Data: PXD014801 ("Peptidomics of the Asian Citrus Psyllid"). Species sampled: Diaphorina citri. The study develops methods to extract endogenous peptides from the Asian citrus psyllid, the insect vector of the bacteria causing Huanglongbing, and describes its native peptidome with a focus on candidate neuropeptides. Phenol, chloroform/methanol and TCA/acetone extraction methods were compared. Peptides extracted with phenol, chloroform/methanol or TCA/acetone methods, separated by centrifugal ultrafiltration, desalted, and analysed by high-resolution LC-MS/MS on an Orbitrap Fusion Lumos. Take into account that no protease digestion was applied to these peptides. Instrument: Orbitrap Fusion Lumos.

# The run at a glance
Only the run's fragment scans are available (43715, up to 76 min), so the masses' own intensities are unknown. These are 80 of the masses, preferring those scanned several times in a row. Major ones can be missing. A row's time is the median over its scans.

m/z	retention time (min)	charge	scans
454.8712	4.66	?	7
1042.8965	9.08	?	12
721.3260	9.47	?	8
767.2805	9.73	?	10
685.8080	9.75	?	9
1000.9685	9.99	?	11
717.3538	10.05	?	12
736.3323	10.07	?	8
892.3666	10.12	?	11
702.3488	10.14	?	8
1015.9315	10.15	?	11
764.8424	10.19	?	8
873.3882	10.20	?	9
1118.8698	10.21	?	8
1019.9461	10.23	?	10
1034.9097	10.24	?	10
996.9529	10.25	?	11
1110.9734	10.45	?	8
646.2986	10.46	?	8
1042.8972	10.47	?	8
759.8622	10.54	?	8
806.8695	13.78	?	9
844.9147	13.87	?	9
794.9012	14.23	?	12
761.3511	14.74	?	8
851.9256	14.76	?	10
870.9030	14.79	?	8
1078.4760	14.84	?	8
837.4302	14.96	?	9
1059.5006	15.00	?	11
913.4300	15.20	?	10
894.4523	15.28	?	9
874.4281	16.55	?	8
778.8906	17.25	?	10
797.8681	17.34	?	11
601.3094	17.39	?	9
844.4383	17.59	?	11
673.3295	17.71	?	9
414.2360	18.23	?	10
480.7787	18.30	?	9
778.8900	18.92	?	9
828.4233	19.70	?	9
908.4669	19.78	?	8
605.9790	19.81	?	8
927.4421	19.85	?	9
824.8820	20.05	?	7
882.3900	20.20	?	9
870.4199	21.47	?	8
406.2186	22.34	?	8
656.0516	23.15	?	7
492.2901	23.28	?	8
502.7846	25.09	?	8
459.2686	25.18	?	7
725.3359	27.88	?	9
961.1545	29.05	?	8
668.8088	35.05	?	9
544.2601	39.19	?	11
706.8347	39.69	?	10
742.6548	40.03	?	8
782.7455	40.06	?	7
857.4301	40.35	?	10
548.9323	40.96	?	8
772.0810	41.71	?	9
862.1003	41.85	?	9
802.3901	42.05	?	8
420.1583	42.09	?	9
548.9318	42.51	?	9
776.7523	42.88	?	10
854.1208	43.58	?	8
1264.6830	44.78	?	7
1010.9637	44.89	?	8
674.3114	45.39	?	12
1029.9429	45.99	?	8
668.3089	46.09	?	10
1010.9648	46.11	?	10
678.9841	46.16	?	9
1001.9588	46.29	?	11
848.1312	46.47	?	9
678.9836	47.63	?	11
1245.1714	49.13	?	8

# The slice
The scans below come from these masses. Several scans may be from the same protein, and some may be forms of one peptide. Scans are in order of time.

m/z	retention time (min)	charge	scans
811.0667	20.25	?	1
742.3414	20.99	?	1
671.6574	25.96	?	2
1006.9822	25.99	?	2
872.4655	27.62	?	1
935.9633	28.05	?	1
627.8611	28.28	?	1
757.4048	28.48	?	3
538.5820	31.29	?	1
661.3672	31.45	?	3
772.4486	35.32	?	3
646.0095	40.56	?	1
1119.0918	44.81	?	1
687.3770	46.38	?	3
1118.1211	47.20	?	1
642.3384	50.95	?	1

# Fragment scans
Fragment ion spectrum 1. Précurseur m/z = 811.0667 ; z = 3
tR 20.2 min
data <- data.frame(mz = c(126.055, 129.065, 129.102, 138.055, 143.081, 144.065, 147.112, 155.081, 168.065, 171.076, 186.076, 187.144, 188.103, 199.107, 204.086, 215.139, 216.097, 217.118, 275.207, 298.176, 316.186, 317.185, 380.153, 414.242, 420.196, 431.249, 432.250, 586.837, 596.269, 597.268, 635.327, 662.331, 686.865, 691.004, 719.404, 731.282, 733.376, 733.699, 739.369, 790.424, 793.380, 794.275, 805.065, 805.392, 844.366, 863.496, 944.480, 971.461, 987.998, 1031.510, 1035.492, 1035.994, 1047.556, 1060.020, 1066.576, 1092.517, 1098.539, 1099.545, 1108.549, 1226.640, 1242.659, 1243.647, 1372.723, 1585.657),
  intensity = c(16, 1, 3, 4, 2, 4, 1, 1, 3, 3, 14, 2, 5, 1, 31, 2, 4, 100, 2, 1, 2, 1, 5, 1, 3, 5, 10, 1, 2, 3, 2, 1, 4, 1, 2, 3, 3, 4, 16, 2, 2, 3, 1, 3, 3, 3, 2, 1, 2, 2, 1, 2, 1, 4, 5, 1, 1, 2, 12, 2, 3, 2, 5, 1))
First choice: NTPGSSGSEEIPLDEKKEEEKK
Estimated probability: 99%
Other possibilities: none found
Fragment assignments:
- 147.112: y1
- 275.207: y2
- 662.331: y5
- 790.424: y6
- 1047.556: y8
- 1372.723: y11
- 686.865: y11(2+)
- 944.480: y16(2+)
- 987.998: y17(2+)
- 1031.510: y18(2+)
- 1060.020: y19(2+)
- 1108.549: y20(2+)
- 739.369: y20(3+)
- 216.097: b2
- 129.102: y1-H2O
- 1099.545: y20-H2O(2+)
- 188.103: a2
- 805.065: p-H2O(3+)
- 805.392: p-NH3(3+)

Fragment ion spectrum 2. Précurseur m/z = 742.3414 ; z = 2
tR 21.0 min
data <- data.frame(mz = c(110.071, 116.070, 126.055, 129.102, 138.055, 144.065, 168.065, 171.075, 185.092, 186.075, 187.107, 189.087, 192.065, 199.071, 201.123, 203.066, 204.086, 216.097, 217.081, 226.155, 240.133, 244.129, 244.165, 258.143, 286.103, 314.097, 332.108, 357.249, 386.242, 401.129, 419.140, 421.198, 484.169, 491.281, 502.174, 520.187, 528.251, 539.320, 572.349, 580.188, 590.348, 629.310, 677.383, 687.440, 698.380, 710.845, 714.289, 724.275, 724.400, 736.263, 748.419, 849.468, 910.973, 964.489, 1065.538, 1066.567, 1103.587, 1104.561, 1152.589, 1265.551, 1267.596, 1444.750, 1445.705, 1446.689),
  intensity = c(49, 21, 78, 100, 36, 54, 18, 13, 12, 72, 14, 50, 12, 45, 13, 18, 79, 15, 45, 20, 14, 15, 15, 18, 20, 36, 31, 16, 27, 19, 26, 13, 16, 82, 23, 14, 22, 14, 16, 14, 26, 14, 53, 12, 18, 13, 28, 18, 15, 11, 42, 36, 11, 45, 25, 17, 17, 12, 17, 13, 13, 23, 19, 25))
First choice: DTDSTDTASVKSGLS
Estimated probability: 99%
Other possibilities: none found
Fragment assignments:
- 491.281: y5
- 590.348: y6
- 677.383: y7
- 748.419: y8
- 849.468: y9
- 964.489: y10
- 1065.538: y11
- 1267.596: y13
- 217.081: b2
- 332.108: b3
- 419.140: b4
- 520.187: b5
- 736.263: b7
- 1265.551: b13
- 201.123: y2-H2O
- 258.143: y3-H2O
- 199.071: b2-H2O
- 314.097: b3-H2O
- 401.129: b4-H2O
- 502.174: b5-H2O
- 189.087: a2
- 187.107: internal SV
- 203.066: internal DS
- 386.242: internal ASVK

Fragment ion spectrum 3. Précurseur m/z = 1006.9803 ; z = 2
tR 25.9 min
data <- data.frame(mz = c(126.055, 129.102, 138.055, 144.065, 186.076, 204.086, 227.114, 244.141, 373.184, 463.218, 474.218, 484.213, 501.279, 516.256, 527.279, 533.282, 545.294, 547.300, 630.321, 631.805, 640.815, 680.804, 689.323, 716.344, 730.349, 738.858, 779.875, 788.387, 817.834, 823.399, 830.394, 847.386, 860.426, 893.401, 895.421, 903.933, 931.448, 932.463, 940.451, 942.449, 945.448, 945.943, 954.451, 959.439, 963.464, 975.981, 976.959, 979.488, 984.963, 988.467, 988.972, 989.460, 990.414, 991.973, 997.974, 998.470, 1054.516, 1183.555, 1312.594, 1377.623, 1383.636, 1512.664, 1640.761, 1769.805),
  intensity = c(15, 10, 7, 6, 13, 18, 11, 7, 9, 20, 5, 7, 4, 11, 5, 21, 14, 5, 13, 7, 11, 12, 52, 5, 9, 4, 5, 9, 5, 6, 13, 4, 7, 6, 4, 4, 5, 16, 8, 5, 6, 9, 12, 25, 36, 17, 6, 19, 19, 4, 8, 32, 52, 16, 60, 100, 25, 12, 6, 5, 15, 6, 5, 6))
First choice: SREKEAEEFRDVVSGSTS
Estimated probability: 99%
Other possibilities: none found
Fragment assignments:
- 1054.516: y10
- 1183.555: y11
- 1312.594: y12
- 1383.636: y13
- 1512.664: y14
- 1640.761: y15
- 1769.805: y16
- 963.464: y17(2+)
- 244.141: b2
- 373.184: b3
- 501.279: b4
- 630.321: b5
- 830.394: b7
- 959.439: b8
- 631.805: b10(2+)
- 1377.623: b11
- 689.323: b11(2+)
- 738.858: b12(2+)
- 788.387: b13(2+)
- 860.426: b15(2+)
- 903.933: b16(2+)
- 954.451: b17(2+)
- 227.114: b2-NH3
- 680.804: b11-NH3(2+)
- 730.349: b12-NH3(2+)
- 779.875: b13-NH3(2+)
- 823.399: b14-NH3(2+)
- 895.421: b16-NH3(2+)
- 945.448: b17-H2O(2+)
- 945.943: b17-NH3(2+)
- 931.448: a8
- 997.974: p-H2O(2+)
- 998.470: p-NH3(2+)

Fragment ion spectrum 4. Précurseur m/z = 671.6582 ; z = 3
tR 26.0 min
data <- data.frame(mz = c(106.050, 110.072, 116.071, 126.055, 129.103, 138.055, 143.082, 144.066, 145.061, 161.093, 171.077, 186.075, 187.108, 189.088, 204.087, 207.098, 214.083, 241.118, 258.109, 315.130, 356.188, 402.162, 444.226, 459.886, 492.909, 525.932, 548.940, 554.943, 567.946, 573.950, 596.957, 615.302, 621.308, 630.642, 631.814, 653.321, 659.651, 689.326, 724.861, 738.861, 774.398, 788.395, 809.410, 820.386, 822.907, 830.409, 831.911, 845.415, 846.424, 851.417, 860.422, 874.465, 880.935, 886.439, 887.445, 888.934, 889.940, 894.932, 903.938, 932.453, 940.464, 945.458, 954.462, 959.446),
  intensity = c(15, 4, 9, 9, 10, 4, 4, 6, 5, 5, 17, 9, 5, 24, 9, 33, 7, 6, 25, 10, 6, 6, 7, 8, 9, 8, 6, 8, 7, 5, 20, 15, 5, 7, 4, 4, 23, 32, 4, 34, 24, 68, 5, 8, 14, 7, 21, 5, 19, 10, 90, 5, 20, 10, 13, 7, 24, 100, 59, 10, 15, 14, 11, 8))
The same neutral mass as scan 3, at another charge and at about the same time. Recurring here: that scan's b8, b10(2+), b11(2+), b12(2+), b13(2+), b15(2+), b16(2+) and b17(2+).
First choice: SREKEAEEFRDVVSGSTS
Estimated probability: 99%
Other possibilities: none found
Fragment assignments:
- 106.050: y1
- 207.098: y2
- 830.409: b7
- 959.446: b8
- 631.814: b10(2+)
- 689.326: b11(2+)
- 738.861: b12(2+)
- 788.395: b13(2+)
- 831.911: b14(2+)
- 860.422: b15(2+)
- 903.938: b16(2+)
- 954.462: b17(2+)
- 189.088: y2-H2O
- 822.907: b14-H2O(2+)
- 851.417: b15-H2O(2+)
- 894.932: b16-H2O(2+)
- 945.458: b17-H2O(2+)
- 145.061: internal SG
- 187.108: internal VS

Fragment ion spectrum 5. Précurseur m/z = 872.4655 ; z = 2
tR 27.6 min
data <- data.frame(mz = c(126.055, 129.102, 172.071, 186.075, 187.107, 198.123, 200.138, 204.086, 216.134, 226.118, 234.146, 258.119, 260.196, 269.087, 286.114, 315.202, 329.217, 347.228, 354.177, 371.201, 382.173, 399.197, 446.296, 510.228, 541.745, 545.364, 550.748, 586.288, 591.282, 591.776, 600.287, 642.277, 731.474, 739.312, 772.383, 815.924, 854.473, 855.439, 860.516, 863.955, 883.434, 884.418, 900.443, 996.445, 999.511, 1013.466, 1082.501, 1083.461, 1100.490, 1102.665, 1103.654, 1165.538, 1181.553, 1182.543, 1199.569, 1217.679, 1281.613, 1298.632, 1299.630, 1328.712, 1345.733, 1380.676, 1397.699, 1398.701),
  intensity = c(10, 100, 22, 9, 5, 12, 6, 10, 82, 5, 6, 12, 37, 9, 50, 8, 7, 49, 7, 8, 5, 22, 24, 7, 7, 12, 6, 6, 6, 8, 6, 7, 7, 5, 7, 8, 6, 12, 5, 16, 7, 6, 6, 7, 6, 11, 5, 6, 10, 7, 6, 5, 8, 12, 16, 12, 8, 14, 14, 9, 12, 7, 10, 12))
First choice: NGNIQDNKESVVVSKI
Estimated probability: 99%
Other possibilities: none found
Fragment assignments:
- 260.196: y2
- 347.228: y3
- 446.296: y4
- 545.364: y5
- 731.474: y7
- 860.516: y8
- 1217.679: y11
- 1345.733: y12
- 172.071: b2
- 286.114: b3
- 399.197: b4
- 642.277: b6
- 884.418: b8
- 1013.466: b9
- 1100.490: b10
- 550.748: b10(2+)
- 1199.569: b11
- 600.287: b11(2+)
- 1298.632: b12
- 1397.699: b13
- 329.217: y3-H2O
- 1328.712: y12-NH3
- 269.087: b3-NH3
- 382.173: b4-NH3
- 510.228: b5-NH3
- 996.445: b9-NH3
- 1082.501: b10-H2O
- 1083.461: b10-NH3
- 541.745: b10-H2O(2+)
- 1181.553: b11-H2O
- 1182.543: b11-NH3
- 591.282: b11-H2O(2+)
- 591.776: b11-NH3(2+)
- 1281.613: b12-NH3
- 1380.676: b13-NH3
- 258.119: a3
- 371.201: a4
- 863.955: p-NH3(2+)
- 187.107: internal SV
- 198.123: internal SK-H2O
- 216.134: internal SK
- 315.202: internal VSK
- 1299.630: b12 13C
- 1398.701: b13 13C

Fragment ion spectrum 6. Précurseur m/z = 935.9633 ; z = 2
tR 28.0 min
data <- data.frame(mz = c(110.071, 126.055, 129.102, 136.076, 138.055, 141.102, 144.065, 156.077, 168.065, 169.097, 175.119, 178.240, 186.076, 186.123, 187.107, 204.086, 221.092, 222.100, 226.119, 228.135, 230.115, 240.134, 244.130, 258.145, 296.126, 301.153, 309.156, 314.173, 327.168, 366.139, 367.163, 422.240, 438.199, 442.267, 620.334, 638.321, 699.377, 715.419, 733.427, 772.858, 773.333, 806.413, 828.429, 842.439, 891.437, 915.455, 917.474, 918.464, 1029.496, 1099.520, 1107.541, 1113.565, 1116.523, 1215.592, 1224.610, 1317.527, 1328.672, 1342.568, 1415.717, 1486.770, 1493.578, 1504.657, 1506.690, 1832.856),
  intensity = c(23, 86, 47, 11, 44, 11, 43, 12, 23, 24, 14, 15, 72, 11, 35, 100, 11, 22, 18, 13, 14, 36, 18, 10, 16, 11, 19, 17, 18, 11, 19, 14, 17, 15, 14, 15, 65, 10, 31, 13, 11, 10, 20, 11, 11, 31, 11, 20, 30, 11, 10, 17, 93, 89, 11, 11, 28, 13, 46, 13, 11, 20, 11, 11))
First choice: ESPAASIVSNSEPRTSAPA
Estimated probability: 99%
Other possibilities: none found
Fragment assignments:
- 187.107: y2
- 258.145: y3
- 699.377: y7
- 828.429: y8
- 915.455: y9
- 1029.496: y10
- 1116.523: y11
- 1215.592: y12
- 1328.672: y13
- 1415.717: y14
- 1486.770: y15
- 842.439: b9
- 891.437: b18(2+)
- 169.097: y2-H2O
- 240.134: y3-H2O
- 327.168: y4-H2O
- 1099.520: y11-NH3
- 296.126: b3-H2O
- 367.163: b4-H2O
- 438.199: b5-H2O
- 638.321: b7-H2O
- 230.115: internal AAS
- 301.153: internal VSN

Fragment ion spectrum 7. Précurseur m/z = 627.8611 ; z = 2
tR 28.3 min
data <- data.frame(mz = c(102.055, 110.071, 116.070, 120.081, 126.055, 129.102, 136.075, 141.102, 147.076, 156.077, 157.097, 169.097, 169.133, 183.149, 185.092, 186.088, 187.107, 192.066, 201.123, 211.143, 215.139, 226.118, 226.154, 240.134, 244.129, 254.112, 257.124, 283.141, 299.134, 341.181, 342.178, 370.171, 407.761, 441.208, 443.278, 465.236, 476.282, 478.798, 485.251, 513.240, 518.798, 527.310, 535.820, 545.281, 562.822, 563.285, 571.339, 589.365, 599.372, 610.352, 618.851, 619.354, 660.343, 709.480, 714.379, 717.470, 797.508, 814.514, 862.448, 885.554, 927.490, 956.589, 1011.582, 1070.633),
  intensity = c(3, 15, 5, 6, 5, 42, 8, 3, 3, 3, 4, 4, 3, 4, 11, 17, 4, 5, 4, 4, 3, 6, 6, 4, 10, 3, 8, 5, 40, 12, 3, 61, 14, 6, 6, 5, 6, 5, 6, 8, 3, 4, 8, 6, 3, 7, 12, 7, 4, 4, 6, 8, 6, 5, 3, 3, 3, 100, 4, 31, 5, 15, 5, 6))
First choice: [Acetyl]-AANAAPKLRTLS
Estimated probability: 99%
Other possibilities: none found
Fragment assignments:
- 476.282: y4
- 589.365: y5
- 814.514: y7
- 407.761: y7(2+)
- 885.554: y8
- 443.278: y8(2+)
- 956.589: y9
- 478.798: y9(2+)
- 1070.633: y10
- 535.820: y10(2+)
- 571.339: y11(2+)
- 185.092: b2
- 299.134: b3
- 370.171: b4
- 441.208: b5
- 518.798: b10(2+)
- 201.123: y2-H2O
- 527.310: y10-NH3(2+)
- 562.822: y11-NH3(2+)
- 157.097: a2
- 342.178: a4
- 618.851: p-H2O(2+)
- 619.354: p-NH3(2+)
- 141.102: internal AP-CO
- 169.097: internal AP
- 186.088: internal AN
- 215.139: internal TL
- 226.154: internal PK
- 240.134: internal AAP
- 257.124: internal ANA

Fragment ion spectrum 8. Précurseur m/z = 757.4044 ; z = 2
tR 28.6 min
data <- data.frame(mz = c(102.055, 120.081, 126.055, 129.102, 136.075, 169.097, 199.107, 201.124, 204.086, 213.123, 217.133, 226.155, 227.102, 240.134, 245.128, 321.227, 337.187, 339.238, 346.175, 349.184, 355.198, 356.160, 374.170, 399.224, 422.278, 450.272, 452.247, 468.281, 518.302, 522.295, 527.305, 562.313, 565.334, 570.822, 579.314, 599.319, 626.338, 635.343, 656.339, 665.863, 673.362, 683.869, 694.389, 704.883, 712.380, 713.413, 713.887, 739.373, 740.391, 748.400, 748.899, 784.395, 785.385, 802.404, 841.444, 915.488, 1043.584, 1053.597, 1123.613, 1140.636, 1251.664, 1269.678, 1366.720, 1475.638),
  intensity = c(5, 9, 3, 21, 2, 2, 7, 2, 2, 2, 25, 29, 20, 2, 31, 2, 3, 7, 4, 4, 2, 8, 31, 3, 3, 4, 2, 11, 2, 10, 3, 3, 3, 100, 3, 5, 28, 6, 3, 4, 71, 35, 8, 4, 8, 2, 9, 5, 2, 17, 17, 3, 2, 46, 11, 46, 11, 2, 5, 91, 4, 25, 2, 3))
First choice: FPEPKIEPQVSRS
Estimated probability: 99%
Other possibilities: none found
Fragment assignments:
- 349.184: y3
- 673.362: y6
- 337.187: y6(2+)
- 802.404: y7
- 915.488: y8
- 1043.584: y9
- 522.295: y9(2+)
- 1140.636: y10
- 570.822: y10(2+)
- 1269.678: y11
- 635.343: y11(2+)
- 1366.720: y12
- 683.869: y12(2+)
- 245.128: b2
- 374.170: b3
- 599.319: b5
- 841.444: b7
- 704.883: b12(2+)
- 656.339: y6-NH3
- 784.395: y7-H2O
- 785.385: y7-NH3
- 1123.613: y10-NH3
- 562.313: y10-NH3(2+)
- 1251.664: y11-H2O
- 626.338: y11-H2O(2+)
- 356.160: b3-H2O
- 694.389: b6-H2O
- 217.133: a2
- 346.175: a3
- 748.400: p-H2O(2+)
- 199.107: internal PE-CO
- 226.155: internal PK
- 227.102: internal PE
- 339.238: internal PKI
- 355.198: internal EPK
- 452.247: internal PEPK
- 468.281: internal EPKI
- 565.334: internal PEPKI
- 102.055: imm(E)
- 120.081: imm(F)
- 748.899: p-H2O(2+) 13C

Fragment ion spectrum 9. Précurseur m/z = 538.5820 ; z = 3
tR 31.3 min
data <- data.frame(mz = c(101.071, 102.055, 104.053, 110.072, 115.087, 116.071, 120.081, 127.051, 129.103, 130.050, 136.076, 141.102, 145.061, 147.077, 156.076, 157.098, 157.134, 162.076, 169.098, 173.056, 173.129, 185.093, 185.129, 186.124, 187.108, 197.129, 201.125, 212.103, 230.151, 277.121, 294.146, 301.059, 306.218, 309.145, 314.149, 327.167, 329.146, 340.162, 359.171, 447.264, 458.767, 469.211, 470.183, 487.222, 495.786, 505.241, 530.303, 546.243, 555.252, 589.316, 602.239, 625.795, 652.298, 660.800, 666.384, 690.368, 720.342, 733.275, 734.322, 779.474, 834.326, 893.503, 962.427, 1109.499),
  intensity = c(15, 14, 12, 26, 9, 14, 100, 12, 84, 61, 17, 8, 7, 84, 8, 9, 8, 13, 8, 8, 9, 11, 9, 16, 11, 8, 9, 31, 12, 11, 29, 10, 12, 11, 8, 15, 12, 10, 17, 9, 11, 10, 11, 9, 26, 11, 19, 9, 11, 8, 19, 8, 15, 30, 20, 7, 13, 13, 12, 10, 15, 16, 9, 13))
First choice: GDGKEDMTKFPNFQ
Estimated probability: 99%
Other possibilities: none found
Fragment assignments:
- 147.077: y1
- 294.146: y2
- 505.241: y4
- 173.056: b2
- 487.222: b5
- 602.239: b6
- 733.275: b7
- 834.326: b8
- 962.427: b9
- 1109.499: b10
- 555.252: b10(2+)
- 660.800: b12(2+)
- 130.050: y1-NH3
- 277.121: y2-NH3
- 340.162: b4-H2O
- 469.211: b5-H2O
- 470.183: b5-NH3
- 546.243: b10-H2O(2+)
- 145.061: a2
- 186.124: internal GK
- 212.103: internal PN
- 230.151: internal TK
- 359.171: internal FPN
- 101.071: imm(Q)
- 102.055: imm(E)
- 104.053: imm(M)
- 120.081: imm(F)

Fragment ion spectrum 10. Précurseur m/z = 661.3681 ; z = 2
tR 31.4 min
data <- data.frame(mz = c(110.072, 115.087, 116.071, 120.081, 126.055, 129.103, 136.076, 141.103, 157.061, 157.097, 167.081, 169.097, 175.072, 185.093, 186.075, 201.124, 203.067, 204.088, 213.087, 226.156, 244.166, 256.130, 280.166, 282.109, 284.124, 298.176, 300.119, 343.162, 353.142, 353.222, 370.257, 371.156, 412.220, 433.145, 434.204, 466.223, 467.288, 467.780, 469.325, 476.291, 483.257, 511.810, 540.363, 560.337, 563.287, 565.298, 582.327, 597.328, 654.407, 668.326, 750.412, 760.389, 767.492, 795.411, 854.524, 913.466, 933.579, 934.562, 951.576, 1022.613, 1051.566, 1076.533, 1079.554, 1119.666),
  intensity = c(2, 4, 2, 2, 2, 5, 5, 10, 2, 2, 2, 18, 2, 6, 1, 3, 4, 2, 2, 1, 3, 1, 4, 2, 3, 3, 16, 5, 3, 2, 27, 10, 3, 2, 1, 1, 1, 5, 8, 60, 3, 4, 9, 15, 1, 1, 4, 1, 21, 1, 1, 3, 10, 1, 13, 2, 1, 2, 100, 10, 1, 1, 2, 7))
First choice: SDPAPSLNAVPRV-[Amidated]
Estimated probability: 99%
Other possibilities: none found
Fragment assignments:
- 370.257: y3
- 469.325: y4
- 540.363: y5
- 654.407: y6
- 767.492: y7
- 854.524: y8
- 951.576: y9
- 476.291: y9(2+)
- 1022.613: y10
- 511.810: y10(2+)
- 1119.666: y11
- 560.337: y11(2+)
- 203.067: b2
- 300.119: b3
- 371.156: b4
- 668.326: b7
- 467.288: y9-H2O(2+)
- 467.780: y9-NH3(2+)
- 282.109: b3-H2O
- 353.142: b4-H2O
- 175.072: a2
- 343.162: a4
- 141.103: internal PA-CO
- 157.097: internal PS-CO
- 167.081: internal PS-H2O
- 169.097: internal PA
- 185.093: internal PS
- 201.124: internal SL
- 213.087: internal DP
- 256.130: internal APS
- 280.166: internal PSL-H2O
- 284.124: internal DPA
- 298.176: internal PSL
- 412.220: internal PSLN
- 483.257: internal PSLNA
- 582.327: internal PSLNAV

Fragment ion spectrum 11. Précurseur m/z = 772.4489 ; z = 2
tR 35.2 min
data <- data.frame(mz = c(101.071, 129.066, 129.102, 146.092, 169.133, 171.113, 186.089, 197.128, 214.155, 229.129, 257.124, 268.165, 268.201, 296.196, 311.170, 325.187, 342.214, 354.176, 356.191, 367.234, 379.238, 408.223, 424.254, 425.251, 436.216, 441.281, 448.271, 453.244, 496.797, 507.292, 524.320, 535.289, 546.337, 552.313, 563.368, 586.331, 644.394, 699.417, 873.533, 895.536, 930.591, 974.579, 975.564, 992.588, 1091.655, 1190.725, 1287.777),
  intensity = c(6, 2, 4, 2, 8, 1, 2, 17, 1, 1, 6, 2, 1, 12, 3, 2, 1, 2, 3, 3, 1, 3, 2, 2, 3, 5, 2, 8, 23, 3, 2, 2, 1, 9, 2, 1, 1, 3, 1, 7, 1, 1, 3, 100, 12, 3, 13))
First choice: AGQPVVPPVIRPGGVT
Estimated probability: 99%
Other possibilities: none found
Fragment assignments:
- 586.331: y6
- 699.417: y7
- 895.536: y9
- 448.271: y9(2+)
- 992.588: y10
- 496.797: y10(2+)
- 1091.655: y11
- 546.337: y11(2+)
- 1190.725: y12
- 1287.777: y13
- 644.394: y13(2+)
- 129.066: b2
- 257.124: b3
- 354.176: b4
- 453.244: b5
- 552.313: b6
- 974.579: y10-H2O
- 975.564: y10-NH3
- 436.216: b5-NH3
- 535.289: b6-NH3
- 101.071: a2
- 229.129: a3
- 425.251: a5
- 524.320: a6
- 169.133: internal PV-CO
- 186.089: internal GQ
- 197.128: internal PV
- 296.196: internal PVV
- 311.170: internal PGGV
- 325.187: internal QPV
- 424.254: internal QPVV
- 563.368: internal PPVIR

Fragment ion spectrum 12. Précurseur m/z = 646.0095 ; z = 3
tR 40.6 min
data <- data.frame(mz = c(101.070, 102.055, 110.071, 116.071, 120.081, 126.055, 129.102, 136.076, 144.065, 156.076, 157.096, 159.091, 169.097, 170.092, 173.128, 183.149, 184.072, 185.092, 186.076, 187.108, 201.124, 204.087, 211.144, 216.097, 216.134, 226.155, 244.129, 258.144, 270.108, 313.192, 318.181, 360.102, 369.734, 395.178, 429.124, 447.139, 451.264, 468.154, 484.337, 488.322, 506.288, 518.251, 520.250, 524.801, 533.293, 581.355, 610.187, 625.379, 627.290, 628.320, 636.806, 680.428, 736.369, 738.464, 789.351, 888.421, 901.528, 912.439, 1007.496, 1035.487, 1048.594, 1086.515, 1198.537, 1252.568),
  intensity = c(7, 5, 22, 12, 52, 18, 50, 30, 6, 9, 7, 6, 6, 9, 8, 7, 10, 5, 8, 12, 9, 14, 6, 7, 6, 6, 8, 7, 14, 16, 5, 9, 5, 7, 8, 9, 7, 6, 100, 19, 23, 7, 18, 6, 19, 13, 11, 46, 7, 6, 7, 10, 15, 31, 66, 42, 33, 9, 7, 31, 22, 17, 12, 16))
First choice: REAYPGDVFYLHSRLL
Estimated probability: 90%
Other possibilities: none found
Fragment assignments:
- 488.322: y4
- 625.379: y5
- 313.192: y5(2+)
- 738.464: y6
- 369.734: y6(2+)
- 901.528: y7
- 451.264: y7(2+)
- 1048.594: y8
- 524.801: y8(2+)
- 520.250: b4
- 789.351: b7
- 395.178: b7(2+)
- 888.421: b8
- 1035.487: b9
- 518.251: b9(2+)
- 1198.537: b10
- 170.092: b3-H2O(2+)
- 1007.496: a9
- 270.108: internal PGD
- 102.055: imm(E)
- 110.071: imm(H)
- 120.081: imm(F)
- 136.076: imm(Y)

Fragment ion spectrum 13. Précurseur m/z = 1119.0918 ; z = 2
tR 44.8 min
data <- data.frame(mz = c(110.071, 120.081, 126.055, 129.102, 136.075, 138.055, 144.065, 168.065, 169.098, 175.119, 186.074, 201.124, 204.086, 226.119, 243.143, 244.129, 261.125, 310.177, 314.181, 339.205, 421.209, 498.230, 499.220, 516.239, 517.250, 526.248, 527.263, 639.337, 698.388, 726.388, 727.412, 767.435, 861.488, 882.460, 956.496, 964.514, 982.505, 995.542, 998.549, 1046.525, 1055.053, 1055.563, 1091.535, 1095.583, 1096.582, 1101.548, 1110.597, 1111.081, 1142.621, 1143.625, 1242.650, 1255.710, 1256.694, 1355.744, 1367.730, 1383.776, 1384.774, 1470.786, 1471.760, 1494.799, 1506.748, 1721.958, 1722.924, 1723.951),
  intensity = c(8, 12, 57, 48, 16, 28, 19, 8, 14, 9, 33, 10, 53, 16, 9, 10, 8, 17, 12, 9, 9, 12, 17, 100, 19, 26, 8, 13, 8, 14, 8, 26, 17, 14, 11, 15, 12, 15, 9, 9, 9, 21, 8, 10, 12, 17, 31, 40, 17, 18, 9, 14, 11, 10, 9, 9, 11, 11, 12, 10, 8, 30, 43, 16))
First choice: KNASDPIQQLFLDKLSEYK
Estimated probability: 99%
Other possibilities: none found
Fragment assignments:
- 310.177: y2
- 526.248: y4
- 639.337: y5
- 767.435: y6
- 882.460: y7
- 995.542: y8
- 1142.621: y9
- 1255.710: y10
- 1383.776: y11
- 1721.958: y14
- 861.488: y14(2+)
- 1055.053: y18(2+)
- 243.143: b2
- 314.181: b3
- 516.239: b5
- 726.388: b7
- 982.505: b9
- 1095.583: b10
- 1242.650: b11
- 1355.744: b12
- 1470.786: b13
- 964.514: b17(2+)
- 129.102: y1-H2O
- 421.209: y3-H2O
- 1494.799: y12-NH3
- 1046.525: y18-NH3(2+)
- 226.119: b2-NH3
- 498.230: b5-H2O
- 499.220: b5-NH3
- 698.388: a7
- 1110.597: p-NH3(2+)
- 201.124: internal LS
- 244.129: internal DK
- 339.205: internal PIQ
- 727.412: internal PIQQLF
- 120.081: imm(F)
- 136.075: imm(Y)
- 1055.563: y18(2+) 13C
- 1096.582: b10 13C
- 1143.625: y9 13C
- 1384.774: y11 13C

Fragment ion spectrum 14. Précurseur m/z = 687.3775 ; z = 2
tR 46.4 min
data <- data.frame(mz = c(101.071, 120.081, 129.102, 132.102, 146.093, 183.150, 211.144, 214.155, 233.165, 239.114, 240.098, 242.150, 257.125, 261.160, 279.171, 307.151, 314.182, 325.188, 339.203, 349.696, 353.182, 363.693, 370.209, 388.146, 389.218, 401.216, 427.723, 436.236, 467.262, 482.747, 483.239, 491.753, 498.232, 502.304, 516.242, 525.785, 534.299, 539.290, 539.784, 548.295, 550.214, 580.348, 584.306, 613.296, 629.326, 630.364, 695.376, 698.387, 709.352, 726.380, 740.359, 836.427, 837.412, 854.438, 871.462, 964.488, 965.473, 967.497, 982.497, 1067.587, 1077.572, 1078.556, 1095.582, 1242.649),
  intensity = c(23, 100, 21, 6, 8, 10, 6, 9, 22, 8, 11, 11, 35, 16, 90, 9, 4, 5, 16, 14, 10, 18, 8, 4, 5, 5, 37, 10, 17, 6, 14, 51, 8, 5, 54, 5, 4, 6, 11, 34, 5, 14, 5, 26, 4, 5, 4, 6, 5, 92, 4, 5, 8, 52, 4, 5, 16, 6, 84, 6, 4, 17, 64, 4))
Against scan 13, the neutral mass is about 863.43 Da lighter. The peaks in common include that scan's b3, b5, b7, b9, b10 and b11.
First choice: KNASDPIQQLFL
Estimated probability: 99%
Other possibilities: none found
Fragment assignments:
- 132.102: y1
- 279.171: y2
- 314.182: b3
- 401.216: b4
- 516.242: b5
- 613.296: b6
- 307.151: b6(2+)
- 726.380: b7
- 363.693: b7(2+)
- 854.438: b8
- 427.723: b8(2+)
- 982.497: b9
- 491.753: b9(2+)
- 1095.582: b10
- 548.295: b10(2+)
- 1242.649: b11
- 261.160: y2-H2O
- 502.304: y4-H2O
- 498.232: b5-H2O
- 709.352: b7-NH3
- 836.427: b8-H2O
- 837.412: b8-NH3
- 964.488: b9-H2O
- 965.473: b9-NH3
- 482.747: b9-H2O(2+)
- 483.239: b9-NH3(2+)
- 1077.572: b10-H2O
- 1078.556: b10-NH3
- 539.290: b10-H2O(2+)
- 539.784: b10-NH3(2+)
- 698.387: a7
- 1067.587: a10
- 183.150: internal PI-CO
- 211.144: internal PI
- 214.155: internal IQ-CO
- 242.150: internal IQ
- 257.125: internal QQ
- 339.203: internal PIQ
- 370.209: internal IQQ
- 388.146: internal NASD
- 389.218: internal QLF
- 467.262: internal PIQQ
- 580.348: internal PIQQL
- 101.071: imm(Q)
- 120.081: imm(F)

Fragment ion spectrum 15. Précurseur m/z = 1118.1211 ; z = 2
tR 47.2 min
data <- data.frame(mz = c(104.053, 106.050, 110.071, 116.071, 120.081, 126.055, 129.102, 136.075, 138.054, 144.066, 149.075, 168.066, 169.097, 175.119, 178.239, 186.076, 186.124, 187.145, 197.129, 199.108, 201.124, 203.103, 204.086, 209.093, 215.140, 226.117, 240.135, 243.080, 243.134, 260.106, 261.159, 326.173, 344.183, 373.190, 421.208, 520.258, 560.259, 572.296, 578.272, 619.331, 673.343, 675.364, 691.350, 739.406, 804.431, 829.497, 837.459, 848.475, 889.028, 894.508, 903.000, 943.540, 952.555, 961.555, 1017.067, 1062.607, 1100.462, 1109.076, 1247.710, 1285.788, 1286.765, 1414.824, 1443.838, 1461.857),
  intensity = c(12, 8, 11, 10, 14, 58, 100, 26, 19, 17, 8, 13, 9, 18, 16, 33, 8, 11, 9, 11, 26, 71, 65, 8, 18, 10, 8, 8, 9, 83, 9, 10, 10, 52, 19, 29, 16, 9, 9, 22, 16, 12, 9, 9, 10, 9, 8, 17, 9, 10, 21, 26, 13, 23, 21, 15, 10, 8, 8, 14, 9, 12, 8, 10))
First choice: MQIFVKTLTGKTITLEVEPS
Estimated probability: 99%
Other possibilities: none found
Fragment assignments:
- 106.050: y1
- 203.103: y2
- 560.259: y5
- 673.343: y6
- 260.106: b2
- 373.190: b3
- 520.258: b4
- 619.331: b5
- 848.475: b7
- 961.555: b8
- 1062.607: b9
- 1247.710: b11
- 1461.857: b13
- 903.000: b16(2+)
- 952.555: b17(2+)
- 1017.067: b18(2+)
- 243.080: b2-NH3
- 943.540: b8-H2O
- 1443.838: b13-H2O
- 829.497: b15-H2O(2+)
- 894.508: b16-NH3(2+)
- 186.124: internal GK
- 187.145: internal TL-CO
- 197.129: internal TL-H2O
- 215.140: internal TL
- 243.134: internal LE
- 261.159: internal IF
- 326.173: internal VEP
- 344.183: internal TLE
- 104.053: imm(M)
- 120.081: imm(F)

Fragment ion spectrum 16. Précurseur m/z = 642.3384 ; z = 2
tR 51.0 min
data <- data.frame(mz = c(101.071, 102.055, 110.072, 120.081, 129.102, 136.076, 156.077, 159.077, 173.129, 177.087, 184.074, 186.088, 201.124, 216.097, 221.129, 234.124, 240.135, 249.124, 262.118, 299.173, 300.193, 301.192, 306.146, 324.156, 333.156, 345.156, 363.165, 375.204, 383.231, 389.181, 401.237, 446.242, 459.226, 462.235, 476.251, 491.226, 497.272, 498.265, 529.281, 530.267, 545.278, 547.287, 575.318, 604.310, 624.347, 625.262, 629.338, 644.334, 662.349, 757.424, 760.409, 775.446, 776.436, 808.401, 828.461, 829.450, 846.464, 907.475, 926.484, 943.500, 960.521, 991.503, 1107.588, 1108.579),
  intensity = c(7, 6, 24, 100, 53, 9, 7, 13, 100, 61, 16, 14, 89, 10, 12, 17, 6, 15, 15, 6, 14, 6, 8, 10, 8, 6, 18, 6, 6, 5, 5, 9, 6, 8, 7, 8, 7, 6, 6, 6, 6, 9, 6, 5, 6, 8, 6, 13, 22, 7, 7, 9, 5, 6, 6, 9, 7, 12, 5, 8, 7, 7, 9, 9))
First choice: TVVTNFLANFTG
Estimated probability: 99%
Other possibilities: none found
Fragment assignments:
- 177.087: y2
- 324.156: y3
- 201.124: b2
- 300.193: b3
- 401.237: b4
- 662.349: b6
- 775.446: b7
- 846.464: b8
- 960.521: b9
- 1107.588: b10
- 159.077: y2-H2O
- 306.146: y3-H2O
- 491.226: y5-H2O
- 604.310: y6-H2O
- 383.231: b4-H2O
- 497.272: b5-H2O
- 644.334: b6-H2O
- 757.424: b7-H2O
- 828.461: b8-H2O
- 829.450: b8-NH3
- 943.500: b9-NH3
- 173.129: a2
- 186.088: internal AN
- 216.097: internal TN
- 221.129: internal FT-CO
- 234.124: internal NF-CO
- 249.124: internal FT
- 262.118: internal NF
- 299.173: internal LAN
- 333.156: internal ANF
- 345.156: internal TNF-H2O
- 363.165: internal TNF
- 375.204: internal NFL
- 446.242: internal NFLA
- 462.235: internal VTNF
- 476.251: internal TNFL
- 120.081: imm(F)

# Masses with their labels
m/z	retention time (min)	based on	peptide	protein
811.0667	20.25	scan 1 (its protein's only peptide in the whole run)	NTPGSSGSEEIPLDEKKEEEKK	NADH dehydrogenase [ubiquinone] iron-sulfur protein 3, mitochondrial (A0A1S3D7M0) (rests on one peptide)
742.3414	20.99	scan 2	DTDSTDTASVKSGLS	Microtubule-associated protein Jupiter-like isoform X1 (A0A1S3D041)
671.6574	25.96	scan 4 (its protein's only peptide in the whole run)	SREKEAEEFRDVVSGSTS	NADH dehydrogenase [ubiquinone] 1 beta subcomplex subunit 5, mitochondrial (A0A3Q0IS94) (rests on one peptide)
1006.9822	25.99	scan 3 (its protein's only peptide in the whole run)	SREKEAEEFRDVVSGSTS	NADH dehydrogenase [ubiquinone] 1 beta subcomplex subunit 5, mitochondrial (A0A3Q0IS94) (rests on one peptide)
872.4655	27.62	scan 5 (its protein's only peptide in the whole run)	NGNIQDNKESVVVSKI	Facilitated trehalose transporter Tret1-like (A0A1S3D0X1) (rests on one peptide)
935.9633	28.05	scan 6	ESPAASIVSNSEPRTSAPA	Microtubule-associated protein Jupiter-like isoform X1 (A0A1S3D041)
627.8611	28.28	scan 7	[Acetyl]-AANAAPKLRTLS	10 kDa heat shock protein, mitochondrial (A0A1S4E6N7)
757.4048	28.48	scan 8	FPEPKIEPQVSRS	ATP synthase-coupling factor 6, mitochondrial (A0A1S3CXW6)
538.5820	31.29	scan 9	GDGKEDMTKFPNFQ	ATP synthase-coupling factor 6, mitochondrial (A0A1S3CXW6)
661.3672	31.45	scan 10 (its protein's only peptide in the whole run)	SDPAPSLNAVPRV-[Amidated]	Spermine oxidase-like isoform X1 (A0A1S4EN64) (rests on one peptide)
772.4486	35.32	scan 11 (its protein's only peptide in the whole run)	AGQPVVPPVIRPGGVT	Kinesin heavy chain (A0A3Q0IWX6) (rests on one peptide)
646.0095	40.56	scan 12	REAYPGDVFYLHSRLL	ATP synthase subunit alpha, mitochondrial-like (A0A3Q0JCM3)
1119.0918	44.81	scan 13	KNASDPIQQLFLDKLSEYK	ATP synthase-coupling factor 6, mitochondrial (A0A1S3CXW6)
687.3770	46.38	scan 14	KNASDPIQQLFL	ATP synthase-coupling factor 6, mitochondrial (A0A1S3CXW6)
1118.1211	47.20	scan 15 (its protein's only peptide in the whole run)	MQIFVKTLTGKTITLEVEPS	Polyubiquitin-B isoform X1 (A0A1S4EHZ1) (rests on one peptide)
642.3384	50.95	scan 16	TVVTNFLANFTG	ATP synthase subunit alpha, mitochondrial-like (A0A3Q0JCM3)

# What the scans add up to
- Scans 2 and 6: 2 peptides of Microtubule-associated protein Jupiter-like isoform X1 (LOC103508654, A0A1S3D041). These scans cover residues 62-76 and 92-110 of its 124 residues.
- Scans 8, 9, 13 and 14: 4 peptides of ATP synthase-coupling factor 6, mitochondrial (LOC103507338, A0A1S3CXW6). These scans cover residues 30-48 and 80-106 of its 106 residues.
- Scans 12 and 16: 2 peptides of ATP synthase subunit alpha, mitochondrial-like (LOC108253615, A0A3Q0JCM3). These scans cover residues 79-94 and 535-546 of its 546 residues.